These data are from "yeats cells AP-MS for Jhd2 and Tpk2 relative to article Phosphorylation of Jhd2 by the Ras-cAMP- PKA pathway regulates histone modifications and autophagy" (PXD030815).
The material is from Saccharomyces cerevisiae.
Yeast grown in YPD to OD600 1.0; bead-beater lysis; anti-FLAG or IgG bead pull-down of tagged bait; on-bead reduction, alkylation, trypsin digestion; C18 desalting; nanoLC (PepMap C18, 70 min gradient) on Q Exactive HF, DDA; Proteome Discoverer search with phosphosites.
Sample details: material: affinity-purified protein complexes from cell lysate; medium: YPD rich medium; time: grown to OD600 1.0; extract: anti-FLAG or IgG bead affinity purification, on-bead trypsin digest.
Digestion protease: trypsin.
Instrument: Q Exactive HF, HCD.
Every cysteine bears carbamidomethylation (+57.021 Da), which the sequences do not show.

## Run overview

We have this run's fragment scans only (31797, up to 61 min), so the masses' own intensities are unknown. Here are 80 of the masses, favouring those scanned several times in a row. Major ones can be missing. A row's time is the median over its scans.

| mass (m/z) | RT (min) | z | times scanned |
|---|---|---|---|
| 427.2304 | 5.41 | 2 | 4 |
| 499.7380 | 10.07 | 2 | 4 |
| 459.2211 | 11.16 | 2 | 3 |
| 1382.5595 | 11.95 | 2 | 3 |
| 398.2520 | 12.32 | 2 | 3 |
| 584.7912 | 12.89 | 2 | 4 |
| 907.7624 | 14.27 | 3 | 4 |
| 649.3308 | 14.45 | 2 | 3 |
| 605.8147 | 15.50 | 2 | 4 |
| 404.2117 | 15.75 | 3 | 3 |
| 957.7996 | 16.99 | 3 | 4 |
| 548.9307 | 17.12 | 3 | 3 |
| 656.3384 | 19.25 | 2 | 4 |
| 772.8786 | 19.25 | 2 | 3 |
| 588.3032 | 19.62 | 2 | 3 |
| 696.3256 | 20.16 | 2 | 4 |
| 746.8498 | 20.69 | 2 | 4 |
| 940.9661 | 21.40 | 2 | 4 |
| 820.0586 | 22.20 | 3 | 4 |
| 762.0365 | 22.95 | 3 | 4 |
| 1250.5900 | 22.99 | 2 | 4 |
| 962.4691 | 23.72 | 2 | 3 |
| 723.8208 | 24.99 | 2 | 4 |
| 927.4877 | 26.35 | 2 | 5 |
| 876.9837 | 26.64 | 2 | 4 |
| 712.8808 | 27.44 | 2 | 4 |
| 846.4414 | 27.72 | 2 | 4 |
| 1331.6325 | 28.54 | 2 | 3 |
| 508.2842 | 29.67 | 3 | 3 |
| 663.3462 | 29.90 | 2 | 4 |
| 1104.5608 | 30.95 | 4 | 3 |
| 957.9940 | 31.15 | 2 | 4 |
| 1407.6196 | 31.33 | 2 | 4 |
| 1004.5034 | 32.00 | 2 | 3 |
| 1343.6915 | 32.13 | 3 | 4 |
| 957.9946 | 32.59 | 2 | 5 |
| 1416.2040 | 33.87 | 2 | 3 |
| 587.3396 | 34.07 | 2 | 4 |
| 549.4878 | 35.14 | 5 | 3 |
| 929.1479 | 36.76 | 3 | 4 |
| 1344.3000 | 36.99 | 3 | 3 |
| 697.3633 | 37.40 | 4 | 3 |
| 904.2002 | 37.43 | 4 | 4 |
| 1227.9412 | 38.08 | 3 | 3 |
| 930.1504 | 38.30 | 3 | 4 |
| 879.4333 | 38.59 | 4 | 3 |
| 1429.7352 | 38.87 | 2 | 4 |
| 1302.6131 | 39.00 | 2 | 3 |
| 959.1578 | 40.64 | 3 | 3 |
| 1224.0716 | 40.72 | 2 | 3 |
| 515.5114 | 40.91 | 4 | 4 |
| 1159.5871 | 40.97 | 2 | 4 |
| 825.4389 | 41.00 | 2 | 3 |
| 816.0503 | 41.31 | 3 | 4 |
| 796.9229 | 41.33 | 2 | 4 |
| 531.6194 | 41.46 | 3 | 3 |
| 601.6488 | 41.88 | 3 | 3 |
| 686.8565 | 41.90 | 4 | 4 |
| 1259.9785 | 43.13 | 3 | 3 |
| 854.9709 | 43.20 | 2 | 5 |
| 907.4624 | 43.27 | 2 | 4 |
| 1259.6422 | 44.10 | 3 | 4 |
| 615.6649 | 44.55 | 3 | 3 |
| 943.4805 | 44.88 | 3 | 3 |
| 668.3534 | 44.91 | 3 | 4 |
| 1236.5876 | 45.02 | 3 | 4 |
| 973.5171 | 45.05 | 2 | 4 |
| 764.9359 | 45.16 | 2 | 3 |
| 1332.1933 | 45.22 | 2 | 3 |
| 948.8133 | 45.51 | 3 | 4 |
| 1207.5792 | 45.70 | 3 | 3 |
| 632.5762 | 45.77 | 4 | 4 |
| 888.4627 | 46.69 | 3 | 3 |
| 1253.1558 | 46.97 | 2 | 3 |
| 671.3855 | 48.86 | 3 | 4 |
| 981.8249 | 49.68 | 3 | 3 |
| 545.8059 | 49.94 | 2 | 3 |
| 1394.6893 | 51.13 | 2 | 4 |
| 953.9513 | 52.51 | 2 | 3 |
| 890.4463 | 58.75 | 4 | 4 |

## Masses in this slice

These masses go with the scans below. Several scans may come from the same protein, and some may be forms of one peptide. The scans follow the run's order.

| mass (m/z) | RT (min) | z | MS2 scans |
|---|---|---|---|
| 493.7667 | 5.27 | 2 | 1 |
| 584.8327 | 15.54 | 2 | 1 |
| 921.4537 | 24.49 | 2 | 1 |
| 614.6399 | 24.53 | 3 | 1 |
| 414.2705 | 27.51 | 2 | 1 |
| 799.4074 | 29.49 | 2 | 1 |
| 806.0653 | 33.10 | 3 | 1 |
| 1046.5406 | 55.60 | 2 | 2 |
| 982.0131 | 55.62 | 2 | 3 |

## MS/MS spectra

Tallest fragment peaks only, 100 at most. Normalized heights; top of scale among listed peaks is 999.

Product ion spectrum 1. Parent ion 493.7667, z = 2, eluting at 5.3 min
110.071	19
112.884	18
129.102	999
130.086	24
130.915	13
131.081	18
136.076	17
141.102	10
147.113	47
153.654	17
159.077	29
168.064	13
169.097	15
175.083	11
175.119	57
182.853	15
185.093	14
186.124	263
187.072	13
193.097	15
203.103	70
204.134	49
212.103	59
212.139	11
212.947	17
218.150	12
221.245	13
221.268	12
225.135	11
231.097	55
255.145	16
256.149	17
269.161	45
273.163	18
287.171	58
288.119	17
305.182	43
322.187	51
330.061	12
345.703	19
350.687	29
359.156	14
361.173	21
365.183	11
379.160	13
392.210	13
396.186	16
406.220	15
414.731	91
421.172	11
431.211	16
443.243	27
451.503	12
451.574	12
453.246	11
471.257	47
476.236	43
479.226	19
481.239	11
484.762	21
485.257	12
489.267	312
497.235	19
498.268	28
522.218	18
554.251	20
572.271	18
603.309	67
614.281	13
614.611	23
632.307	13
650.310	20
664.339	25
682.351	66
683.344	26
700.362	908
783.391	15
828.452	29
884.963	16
Best hit: TGKPNPSTGK
Estimated confidence: 0.99
Also possible: n/a
Source protein: Isocitrate dehydrogenase [NAD] subunit 2, mitochondrial (IDH2, P28241)
Peak identities: y1 at 147.113 | y2 at 204.134 | y3 at 305.182 | y4 at 392.210 | y5 at 489.267 | y6 at 603.309 | y7 at 700.362 | y7++ at 350.687 | y8 at 828.452 | y8++ at 414.731 | y9++ at 443.243 | b2 at 159.077 | b3 at 287.171 | b5 at 498.268 | b7 at 682.351 | y1-H2O at 129.102 | y1-NH3 at 130.086 | y2-H2O at 186.124 | y5-H2O at 471.257 | y8-NH3++ at 406.220 | b3-H2O at 269.161 | b5-NH3 at 481.239 | b7-H2O at 664.339 | a2 at 131.081 | prec-H2O++ at 484.762 | prec-NH3++ at 485.257 | internal PS at 185.093 | internal PN at 212.103 | internal PNPS at 396.186 | internal PNPST at 497.235

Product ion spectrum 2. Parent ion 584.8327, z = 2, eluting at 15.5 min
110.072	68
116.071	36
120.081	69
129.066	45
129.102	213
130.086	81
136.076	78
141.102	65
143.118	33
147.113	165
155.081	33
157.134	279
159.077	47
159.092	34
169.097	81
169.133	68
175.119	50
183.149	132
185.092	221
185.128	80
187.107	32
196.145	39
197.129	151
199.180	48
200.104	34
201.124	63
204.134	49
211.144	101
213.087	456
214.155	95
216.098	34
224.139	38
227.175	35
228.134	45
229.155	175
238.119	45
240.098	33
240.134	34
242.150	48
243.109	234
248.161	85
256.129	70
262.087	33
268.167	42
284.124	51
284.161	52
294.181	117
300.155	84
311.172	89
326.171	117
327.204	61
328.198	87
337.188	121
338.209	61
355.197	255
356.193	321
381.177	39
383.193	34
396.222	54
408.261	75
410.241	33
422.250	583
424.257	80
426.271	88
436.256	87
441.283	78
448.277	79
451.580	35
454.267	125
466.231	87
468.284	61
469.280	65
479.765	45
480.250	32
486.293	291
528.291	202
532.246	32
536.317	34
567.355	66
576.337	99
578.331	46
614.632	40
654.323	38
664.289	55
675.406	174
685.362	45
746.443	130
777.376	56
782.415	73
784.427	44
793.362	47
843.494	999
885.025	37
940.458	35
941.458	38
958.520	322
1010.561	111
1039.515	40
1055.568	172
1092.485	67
Best hit: IPDPAVQSITK
Estimated confidence: 0.99
Also possible: n/a
Source protein: Isocitrate dehydrogenase [NAD] subunit 2, mitochondrial (IDH2, P28241)
Peak identities: y1 at 147.113 | y2 at 248.161 | y4 at 448.277 | y5 at 576.337 | y6 at 675.406 | y6++ at 338.209 | y7 at 746.443 | y8 at 843.494 | y8++ at 422.250 | y9 at 958.520 | y9++ at 479.765 | y10 at 1055.568 | y10++ at 528.291 | b2 at 211.144 | b3 at 326.171 | y1-H2O at 129.102 | y1-NH3 at 130.086 | a2 at 183.149 | internal PAV at 268.167 | internal DPA at 284.124 | internal PDPA at 381.177 | internal DPAV at 383.193 | internal PAVQ at 396.222

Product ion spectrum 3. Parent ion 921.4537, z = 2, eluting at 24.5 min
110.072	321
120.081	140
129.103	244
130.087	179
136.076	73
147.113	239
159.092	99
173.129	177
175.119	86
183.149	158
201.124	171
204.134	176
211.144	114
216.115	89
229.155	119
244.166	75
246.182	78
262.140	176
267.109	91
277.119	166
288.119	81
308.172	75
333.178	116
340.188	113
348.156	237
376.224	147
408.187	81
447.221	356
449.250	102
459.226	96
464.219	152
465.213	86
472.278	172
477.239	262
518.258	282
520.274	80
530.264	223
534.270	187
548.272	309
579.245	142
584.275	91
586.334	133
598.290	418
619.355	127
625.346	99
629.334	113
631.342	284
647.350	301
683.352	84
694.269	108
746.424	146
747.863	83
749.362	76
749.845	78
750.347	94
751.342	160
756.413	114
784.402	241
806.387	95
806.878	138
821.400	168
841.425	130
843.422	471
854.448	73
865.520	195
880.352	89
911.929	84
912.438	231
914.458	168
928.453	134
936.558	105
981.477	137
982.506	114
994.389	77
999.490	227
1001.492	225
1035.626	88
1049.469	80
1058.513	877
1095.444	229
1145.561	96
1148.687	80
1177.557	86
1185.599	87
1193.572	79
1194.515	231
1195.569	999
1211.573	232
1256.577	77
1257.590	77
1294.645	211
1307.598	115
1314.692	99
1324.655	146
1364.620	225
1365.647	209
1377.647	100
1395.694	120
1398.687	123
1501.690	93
Best hit: SIFEAVHGSAPDIAGQDK
Estimated confidence: 0.99
Also possible: n/a
Source protein: Isocitrate dehydrogenase [NAD] subunit 2, mitochondrial (IDH2, P28241)
Peak identities: y1 at 147.113 | y2 at 262.140 | y4 at 447.221 | y5 at 518.258 | y6 at 631.342 | y8 at 843.422 | y9 at 914.458 | y10 at 1001.492 | y11 at 1058.513 | y12 at 1195.569 | y12++ at 598.290 | y13 at 1294.645 | y15++ at 747.863 | y16++ at 821.400 | b2 at 201.124 | b4 at 477.239 | b5 at 548.272 | b7 at 784.402 | b8 at 841.425 | b9 at 928.453 | b10 at 999.490 | b12 at 1211.573 | b13 at 1324.655 | b14 at 1395.694 | y1-H2O at 129.103 | y1-NH3 at 130.087 | y12-H2O at 1177.557 | b4-H2O at 459.226 | b5-H2O at 530.264 | b6-H2O at 629.334 | b10-H2O at 981.477 | b12-H2O at 1193.572 | a2 at 173.129 | a5 at 520.274 | internal FE at 277.119 | internal AVH at 308.172 | internal FEA at 348.156 | imm. H at 110.072 | imm. F at 120.081

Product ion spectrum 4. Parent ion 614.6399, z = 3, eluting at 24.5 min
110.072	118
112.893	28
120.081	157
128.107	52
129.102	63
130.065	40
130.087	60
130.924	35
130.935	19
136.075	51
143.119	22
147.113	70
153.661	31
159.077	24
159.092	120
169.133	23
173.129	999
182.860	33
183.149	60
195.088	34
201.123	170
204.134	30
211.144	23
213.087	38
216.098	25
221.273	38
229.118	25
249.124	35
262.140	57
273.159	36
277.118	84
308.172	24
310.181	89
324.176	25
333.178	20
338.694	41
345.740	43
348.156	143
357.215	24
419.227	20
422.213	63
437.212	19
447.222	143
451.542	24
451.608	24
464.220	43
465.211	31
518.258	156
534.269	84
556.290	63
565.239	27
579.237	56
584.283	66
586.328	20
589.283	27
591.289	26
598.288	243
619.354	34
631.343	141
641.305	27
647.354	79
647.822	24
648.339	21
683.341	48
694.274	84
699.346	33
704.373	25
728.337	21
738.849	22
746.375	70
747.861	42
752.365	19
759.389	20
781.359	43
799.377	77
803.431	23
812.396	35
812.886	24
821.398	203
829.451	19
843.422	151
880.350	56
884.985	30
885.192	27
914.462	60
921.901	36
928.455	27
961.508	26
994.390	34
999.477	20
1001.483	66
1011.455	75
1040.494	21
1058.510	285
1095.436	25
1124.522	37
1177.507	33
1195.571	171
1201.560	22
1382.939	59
The same neutral mass as scan 3, in a different charge state and at about the same time. The peaks in common include that scan's y8, y9, y10, y11, y12, y12++, y15++ and y16++.
Best hit: SIFEAVHGSAPDIAGQDK
Estimated confidence: 0.99
Also possible: n/a
Source protein: Isocitrate dehydrogenase [NAD] subunit 2, mitochondrial (IDH2, P28241)
Peak identities: y1 at 147.113 | y2 at 262.140 | y4 at 447.222 | y5 at 518.258 | y6 at 631.343 | y7 at 746.375 | y8 at 843.422 | y8++ at 422.213 | y9 at 914.462 | y10 at 1001.483 | y11 at 1058.510 | y12 at 1195.571 | y12++ at 598.288 | y13++ at 647.822 | y14++ at 683.341 | y15++ at 747.861 | y16++ at 821.398 | b2 at 201.123 | b9 at 928.455 | b10 at 999.477 | y1-H2O at 129.102 | y1-NH3 at 130.087 | y11-H2O at 1040.494 | y12-H2O++ at 589.283 | y15-H2O++ at 738.849 | y16-H2O++ at 812.396 | y16-NH3++ at 812.886 | a2 at 173.129 | internal SA at 159.077 | internal HG at 195.088 | internal PD at 213.087 | internal GSA at 216.098 | internal DI at 229.118 | internal FE-CO at 249.124 | internal FE at 277.118 | internal AVH at 308.172 | internal FEA at 348.156 | internal EAVH at 437.212 | imm. H at 110.072 | imm. F at 120.081

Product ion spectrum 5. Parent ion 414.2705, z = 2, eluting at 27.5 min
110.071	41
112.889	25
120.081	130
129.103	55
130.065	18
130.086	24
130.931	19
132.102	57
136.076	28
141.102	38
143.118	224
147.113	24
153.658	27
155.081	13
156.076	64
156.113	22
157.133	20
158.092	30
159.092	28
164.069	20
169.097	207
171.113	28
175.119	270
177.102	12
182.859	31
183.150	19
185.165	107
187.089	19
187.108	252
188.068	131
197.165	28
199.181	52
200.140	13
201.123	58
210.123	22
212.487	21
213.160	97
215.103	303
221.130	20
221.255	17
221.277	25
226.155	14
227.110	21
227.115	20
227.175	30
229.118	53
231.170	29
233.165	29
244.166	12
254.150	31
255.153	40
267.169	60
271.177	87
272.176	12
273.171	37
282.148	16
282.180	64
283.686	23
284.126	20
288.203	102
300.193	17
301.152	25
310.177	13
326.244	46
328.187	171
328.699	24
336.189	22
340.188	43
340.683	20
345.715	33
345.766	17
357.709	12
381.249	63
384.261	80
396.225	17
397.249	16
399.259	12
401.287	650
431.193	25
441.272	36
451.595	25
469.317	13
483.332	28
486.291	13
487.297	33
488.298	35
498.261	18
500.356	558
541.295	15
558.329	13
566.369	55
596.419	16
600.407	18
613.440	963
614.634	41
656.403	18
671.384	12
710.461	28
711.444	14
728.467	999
Best hit: VDLVLIR
Estimated confidence: 0.99
Also possible: n/a
Source protein: Isocitrate dehydrogenase [NAD] subunit 2, mitochondrial (IDH2, P28241)
Peak identities: y1 at 175.119 | y2 at 288.203 | y3 at 401.287 | y4 at 500.356 | y5 at 613.440 | y6 at 728.467 | b2 at 215.103 | b3 at 328.187 | y1-NH3 at 158.092 | y2-NH3 at 271.177 | y3-NH3 at 384.261 | y4-NH3 at 483.332 | y5-NH3 at 596.419 | y6-H2O at 710.461 | y6-NH3 at 711.444 | b3-H2O at 310.177 | a2 at 187.108 | a3 at 300.193 | internal LV-CO at 185.165 | internal LI-CO at 199.181 | internal DL-CO at 201.123 | internal LV at 213.160 | internal LI at 227.175 | internal DL at 229.118 | internal LVL at 326.244 | internal DLVL at 441.272

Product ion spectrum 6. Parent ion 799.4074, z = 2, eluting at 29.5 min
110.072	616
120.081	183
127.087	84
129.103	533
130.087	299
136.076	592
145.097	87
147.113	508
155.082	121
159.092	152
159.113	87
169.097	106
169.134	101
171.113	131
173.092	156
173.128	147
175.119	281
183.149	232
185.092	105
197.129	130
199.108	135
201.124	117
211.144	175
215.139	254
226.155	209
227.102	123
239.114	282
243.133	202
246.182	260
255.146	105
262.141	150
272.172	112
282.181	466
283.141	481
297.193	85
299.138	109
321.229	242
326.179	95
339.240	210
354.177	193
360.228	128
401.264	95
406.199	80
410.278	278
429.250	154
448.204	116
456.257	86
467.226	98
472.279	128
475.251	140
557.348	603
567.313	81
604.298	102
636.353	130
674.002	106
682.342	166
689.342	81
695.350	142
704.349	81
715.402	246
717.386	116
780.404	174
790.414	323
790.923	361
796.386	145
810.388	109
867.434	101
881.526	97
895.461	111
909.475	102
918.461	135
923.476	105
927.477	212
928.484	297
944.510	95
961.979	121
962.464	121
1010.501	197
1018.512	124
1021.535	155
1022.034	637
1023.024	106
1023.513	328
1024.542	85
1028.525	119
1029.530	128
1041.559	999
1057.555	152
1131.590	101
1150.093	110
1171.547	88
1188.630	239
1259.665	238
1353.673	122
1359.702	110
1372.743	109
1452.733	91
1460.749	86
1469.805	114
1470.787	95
Best hit: HTEVLSELLQADDK
Estimated confidence: 0.95
Also possible: n/a
Source protein: Eukaryotic peptide chain release factor subunit 1 (SUP45, P12385)
Peak identities: y1 at 147.113 | y2 at 262.141 | y4 at 448.204 | y6 at 689.342 | y9 at 1018.512 | y10 at 1131.590 | y12 at 1359.702 | y13 at 1460.749 | b2 at 239.114 | b4 at 467.226 | b7 at 796.386 | b8 at 909.475 | y1-H2O at 129.103 | y1-NH3 at 130.087 | imm. H at 110.072

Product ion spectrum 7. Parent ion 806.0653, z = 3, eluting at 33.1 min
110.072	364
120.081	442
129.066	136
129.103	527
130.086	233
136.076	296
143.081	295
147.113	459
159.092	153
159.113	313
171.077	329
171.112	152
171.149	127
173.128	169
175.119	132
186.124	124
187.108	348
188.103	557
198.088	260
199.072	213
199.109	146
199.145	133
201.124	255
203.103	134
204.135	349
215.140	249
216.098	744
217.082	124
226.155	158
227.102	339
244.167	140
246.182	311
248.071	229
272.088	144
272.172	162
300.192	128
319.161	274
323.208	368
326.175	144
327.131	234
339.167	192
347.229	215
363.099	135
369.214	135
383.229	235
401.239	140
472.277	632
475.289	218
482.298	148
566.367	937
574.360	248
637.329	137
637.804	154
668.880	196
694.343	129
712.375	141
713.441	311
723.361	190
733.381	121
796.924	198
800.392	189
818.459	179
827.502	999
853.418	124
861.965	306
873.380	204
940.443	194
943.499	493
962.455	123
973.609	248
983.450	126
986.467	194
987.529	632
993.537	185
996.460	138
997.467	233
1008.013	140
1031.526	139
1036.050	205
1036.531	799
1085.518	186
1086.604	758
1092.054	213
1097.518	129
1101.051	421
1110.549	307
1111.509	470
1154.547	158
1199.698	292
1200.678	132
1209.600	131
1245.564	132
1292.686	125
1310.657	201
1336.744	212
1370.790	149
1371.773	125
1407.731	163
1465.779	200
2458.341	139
Best hit: NTEGEYSGIEHIVCPGVVQSIK
Estimated confidence: 0.99
Also possible: n/a
Source protein: Isocitrate dehydrogenase [NAD] subunit 2, mitochondrial (IDH2, P28241)
Peak identities: y1 at 147.113 | y3 at 347.229 | y4 at 475.289 | y5 at 574.360 | y8 at 827.502 | y9 at 987.529 | y10 at 1086.604 | y11 at 1199.698 | y12 at 1336.744 | y12++ at 668.880 | y13 at 1465.779 | y15++ at 818.459 | y16++ at 861.965 | y17++ at 943.499 | y18++ at 1008.013 | y19++ at 1036.531 | y20++ at 1101.051 | b2 at 216.098 | y1-H2O at 129.103 | y1-NH3 at 130.086 | y20-H2O++ at 1092.054 | b2-H2O at 198.088 | b2-NH3 at 199.072 | b3-H2O at 327.131 | b18-H2O++ at 962.455 | a2 at 188.103 | prec-NH3+++ at 800.392 | internal GI at 171.112 | internal VV-CO at 171.149 | internal SI-CO at 173.128 | internal VV at 199.145 | internal SI at 201.124 | imm. H at 110.072 | imm. Y at 136.076

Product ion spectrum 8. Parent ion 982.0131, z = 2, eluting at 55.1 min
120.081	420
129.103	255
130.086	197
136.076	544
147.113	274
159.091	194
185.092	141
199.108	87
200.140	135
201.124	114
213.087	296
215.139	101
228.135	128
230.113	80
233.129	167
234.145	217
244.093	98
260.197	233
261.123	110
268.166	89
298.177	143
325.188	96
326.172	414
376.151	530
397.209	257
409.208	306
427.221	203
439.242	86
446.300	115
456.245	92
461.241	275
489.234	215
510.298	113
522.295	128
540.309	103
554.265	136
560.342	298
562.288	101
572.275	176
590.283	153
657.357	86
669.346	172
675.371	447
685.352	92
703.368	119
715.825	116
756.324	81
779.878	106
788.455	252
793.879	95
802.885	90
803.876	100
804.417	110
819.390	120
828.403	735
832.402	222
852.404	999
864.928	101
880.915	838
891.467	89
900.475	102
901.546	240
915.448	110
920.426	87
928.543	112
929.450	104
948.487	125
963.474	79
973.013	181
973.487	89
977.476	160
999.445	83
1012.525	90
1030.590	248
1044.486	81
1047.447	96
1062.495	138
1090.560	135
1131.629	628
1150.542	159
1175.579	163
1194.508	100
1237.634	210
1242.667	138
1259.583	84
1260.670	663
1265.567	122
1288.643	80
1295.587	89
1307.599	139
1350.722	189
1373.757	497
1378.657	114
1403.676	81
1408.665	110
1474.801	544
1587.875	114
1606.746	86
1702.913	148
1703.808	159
Best hit: YPDLTLETELIDNSVLK
Estimated confidence: 0.99
Also possible: n/a
Source protein: Isocitrate dehydrogenase [NAD] subunit 2, mitochondrial (IDH2, P28241)
Peak identities: y1 at 147.113 | y2 at 260.197 | y4 at 446.300 | y5 at 560.342 | y6 at 675.371 | y7 at 788.455 | y8 at 901.546 | y9 at 1030.590 | y10 at 1131.629 | y11 at 1260.670 | y12 at 1373.757 | y13 at 1474.801 | y14 at 1587.875 | y15 at 1702.913 | y16++ at 900.475 | b2 at 261.123 | b3 at 376.151 | b4 at 489.234 | b5 at 590.283 | b6 at 703.368 | b7 at 832.402 | b9 at 1062.495 | b10 at 1175.579 | b12 at 1403.676 | b15 at 1703.808 | y1-H2O at 129.103 | y1-NH3 at 130.086 | y6-H2O at 657.357 | y11-H2O at 1242.667 | y16-H2O++ at 891.467 | b5-H2O at 572.275 | b6-H2O at 685.352 | b8-H2O at 915.448 | b9-H2O at 1044.486 | a2 at 233.129 | a4 at 461.241 | a5 at 562.288 | a7 at 804.417 | prec-H2O++ at 973.013 | prec-NH3++ at 973.487 | internal PD-CO at 185.092 | internal PD at 213.087 | internal LT at 215.139 | internal PDL at 326.172 | internal PDLT at 427.221 | internal LIDN at 456.245 | internal PDLTLE at 669.346 | imm. Y at 136.076

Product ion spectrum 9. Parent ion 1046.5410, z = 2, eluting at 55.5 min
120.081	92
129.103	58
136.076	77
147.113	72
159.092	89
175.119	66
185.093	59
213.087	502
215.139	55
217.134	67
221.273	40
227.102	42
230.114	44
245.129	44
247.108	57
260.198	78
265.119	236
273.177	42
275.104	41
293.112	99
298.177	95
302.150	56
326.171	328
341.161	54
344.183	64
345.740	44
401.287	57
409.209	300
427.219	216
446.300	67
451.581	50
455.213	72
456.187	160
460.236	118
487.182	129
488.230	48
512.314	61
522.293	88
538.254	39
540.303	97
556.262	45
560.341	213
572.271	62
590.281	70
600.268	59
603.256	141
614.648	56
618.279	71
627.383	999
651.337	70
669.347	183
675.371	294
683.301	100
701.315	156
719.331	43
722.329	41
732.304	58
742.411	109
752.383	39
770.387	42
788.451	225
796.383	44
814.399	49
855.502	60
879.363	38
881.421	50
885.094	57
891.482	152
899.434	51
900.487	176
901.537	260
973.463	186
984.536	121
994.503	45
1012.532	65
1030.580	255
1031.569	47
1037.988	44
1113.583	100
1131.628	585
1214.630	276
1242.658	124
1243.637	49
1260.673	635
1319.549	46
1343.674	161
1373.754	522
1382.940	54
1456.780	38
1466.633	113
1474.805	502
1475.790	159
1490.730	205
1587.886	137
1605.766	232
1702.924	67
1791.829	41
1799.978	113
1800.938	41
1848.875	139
Against scan 8, this peptide measures about 129.06 Da heavier. Shared peaks include that scan's y9, y10, y11, y12, y13, y14, y15 and y16++. Shifted by that mass: that scan's b4 to 618.279 (b5 here), b5 to 719.331 (b6 here).
Best hit: EYPDLTLETELIDNSVLK
Estimated confidence: 0.99
Also possible: n/a
Source protein: Isocitrate dehydrogenase [NAD] subunit 2, mitochondrial (IDH2, P28241)
Peak identities: y1 at 147.113 | y2 at 260.198 | y4 at 446.300 | y5 at 560.341 | y6 at 675.371 | y7 at 788.451 | y8 at 901.537 | y9 at 1030.580 | y10 at 1131.628 | y11 at 1260.673 | y12 at 1373.754 | y13 at 1474.805 | y14 at 1587.886 | y15 at 1702.924 | y16 at 1799.978 | y16++ at 900.487 | b2 at 293.112 | b5 at 618.279 | b6 at 719.331 | y1-H2O at 129.103 | y11-H2O at 1242.658 | y11-NH3 at 1243.637 | y13-H2O at 1456.780 | y16-H2O++ at 891.482 | b2-H2O at 275.104 | b4-H2O at 487.182 | b5-H2O at 600.268 | b6-H2O at 701.315 | b7-H2O at 814.399 | a2 at 265.119 | a5 at 590.281 | internal PD-CO at 185.093 | internal PD at 213.087 | internal LT at 215.139 | internal PDL at 326.171 | internal TLE at 344.183 | internal PDLT at 427.219 | internal PDLTL at 540.303 | internal PDLTLE at 669.347 | imm. Y at 136.076

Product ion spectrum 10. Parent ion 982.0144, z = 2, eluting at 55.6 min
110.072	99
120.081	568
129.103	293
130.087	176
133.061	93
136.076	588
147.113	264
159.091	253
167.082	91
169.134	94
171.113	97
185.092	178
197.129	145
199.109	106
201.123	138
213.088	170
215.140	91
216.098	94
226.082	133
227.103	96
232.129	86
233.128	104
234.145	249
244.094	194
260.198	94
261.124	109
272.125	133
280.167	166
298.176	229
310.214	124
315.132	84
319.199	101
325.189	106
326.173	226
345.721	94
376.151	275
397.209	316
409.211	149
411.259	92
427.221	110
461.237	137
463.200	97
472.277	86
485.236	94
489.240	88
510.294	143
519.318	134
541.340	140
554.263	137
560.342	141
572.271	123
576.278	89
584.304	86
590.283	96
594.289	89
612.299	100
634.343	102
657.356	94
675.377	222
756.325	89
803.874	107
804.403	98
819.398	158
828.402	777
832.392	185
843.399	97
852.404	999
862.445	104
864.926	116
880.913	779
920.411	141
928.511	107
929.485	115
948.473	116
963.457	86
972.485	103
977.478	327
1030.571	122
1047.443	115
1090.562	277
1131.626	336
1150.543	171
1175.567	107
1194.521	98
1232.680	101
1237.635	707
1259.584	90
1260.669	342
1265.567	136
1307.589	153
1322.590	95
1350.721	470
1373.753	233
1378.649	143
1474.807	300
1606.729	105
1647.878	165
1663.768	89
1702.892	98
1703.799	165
The same precursor as scan 8. Recurring here: that scan's y1, y2, y5, y9, y10, y11, y12 and y13.
Best hit: YPDLTLETELIDNSVLK
Estimated confidence: 0.99
Also possible: n/a
Source protein: Isocitrate dehydrogenase [NAD] subunit 2, mitochondrial (IDH2, P28241)
Peak identities: y1 at 147.113 | y2 at 260.198 | y5 at 560.342 | y9 at 1030.571 | y10 at 1131.626 | y11 at 1260.669 | y12 at 1373.753 | y13 at 1474.807 | b2 at 261.124 | b3 at 376.151 | b4 at 489.240 | b5 at 590.283 | y1-H2O at 129.103 | y1-NH3 at 130.087 | y6-H2O at 657.356 | b5-H2O at 572.271 | a2 at 233.128 | a4 at 461.237 | internal PDL at 326.173 | internal PDLT at 427.221 | imm. Y at 136.076

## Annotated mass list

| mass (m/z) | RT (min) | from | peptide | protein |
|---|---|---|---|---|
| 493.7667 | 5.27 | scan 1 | TGKPNPSTGK | IDH2 |
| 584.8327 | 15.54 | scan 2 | IPDPAVQSITK | IDH2 |
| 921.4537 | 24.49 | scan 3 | SIFEAVHGSAPDIAGQDK | IDH2 |
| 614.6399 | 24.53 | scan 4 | SIFEAVHGSAPDIAGQDK | IDH2 |
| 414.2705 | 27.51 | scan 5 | VDLVLIR | IDH2 |
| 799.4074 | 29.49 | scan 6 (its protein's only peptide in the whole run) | HTEVLSELLQADDK | SUP45 (rests on one peptide) |
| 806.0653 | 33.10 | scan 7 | NTEGEYSGIEHIVCPGVVQSIK | IDH2 |
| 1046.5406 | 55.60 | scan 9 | EYPDLTLETELIDNSVLK | IDH2 |
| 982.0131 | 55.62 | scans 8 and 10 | YPDLTLETELIDNSVLK | IDH2 |

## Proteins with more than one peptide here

- Scans 1, 2, 3, 4, 5, 7, 8, 9 and 10: 7 peptides of Isocitrate dehydrogenase [NAD] subunit 2, mitochondrial (IDH2, P28241). These scans cover residues 27-36, 84-94, 144-150, 152-173, 225-242 and 290-307 of its 369 residues.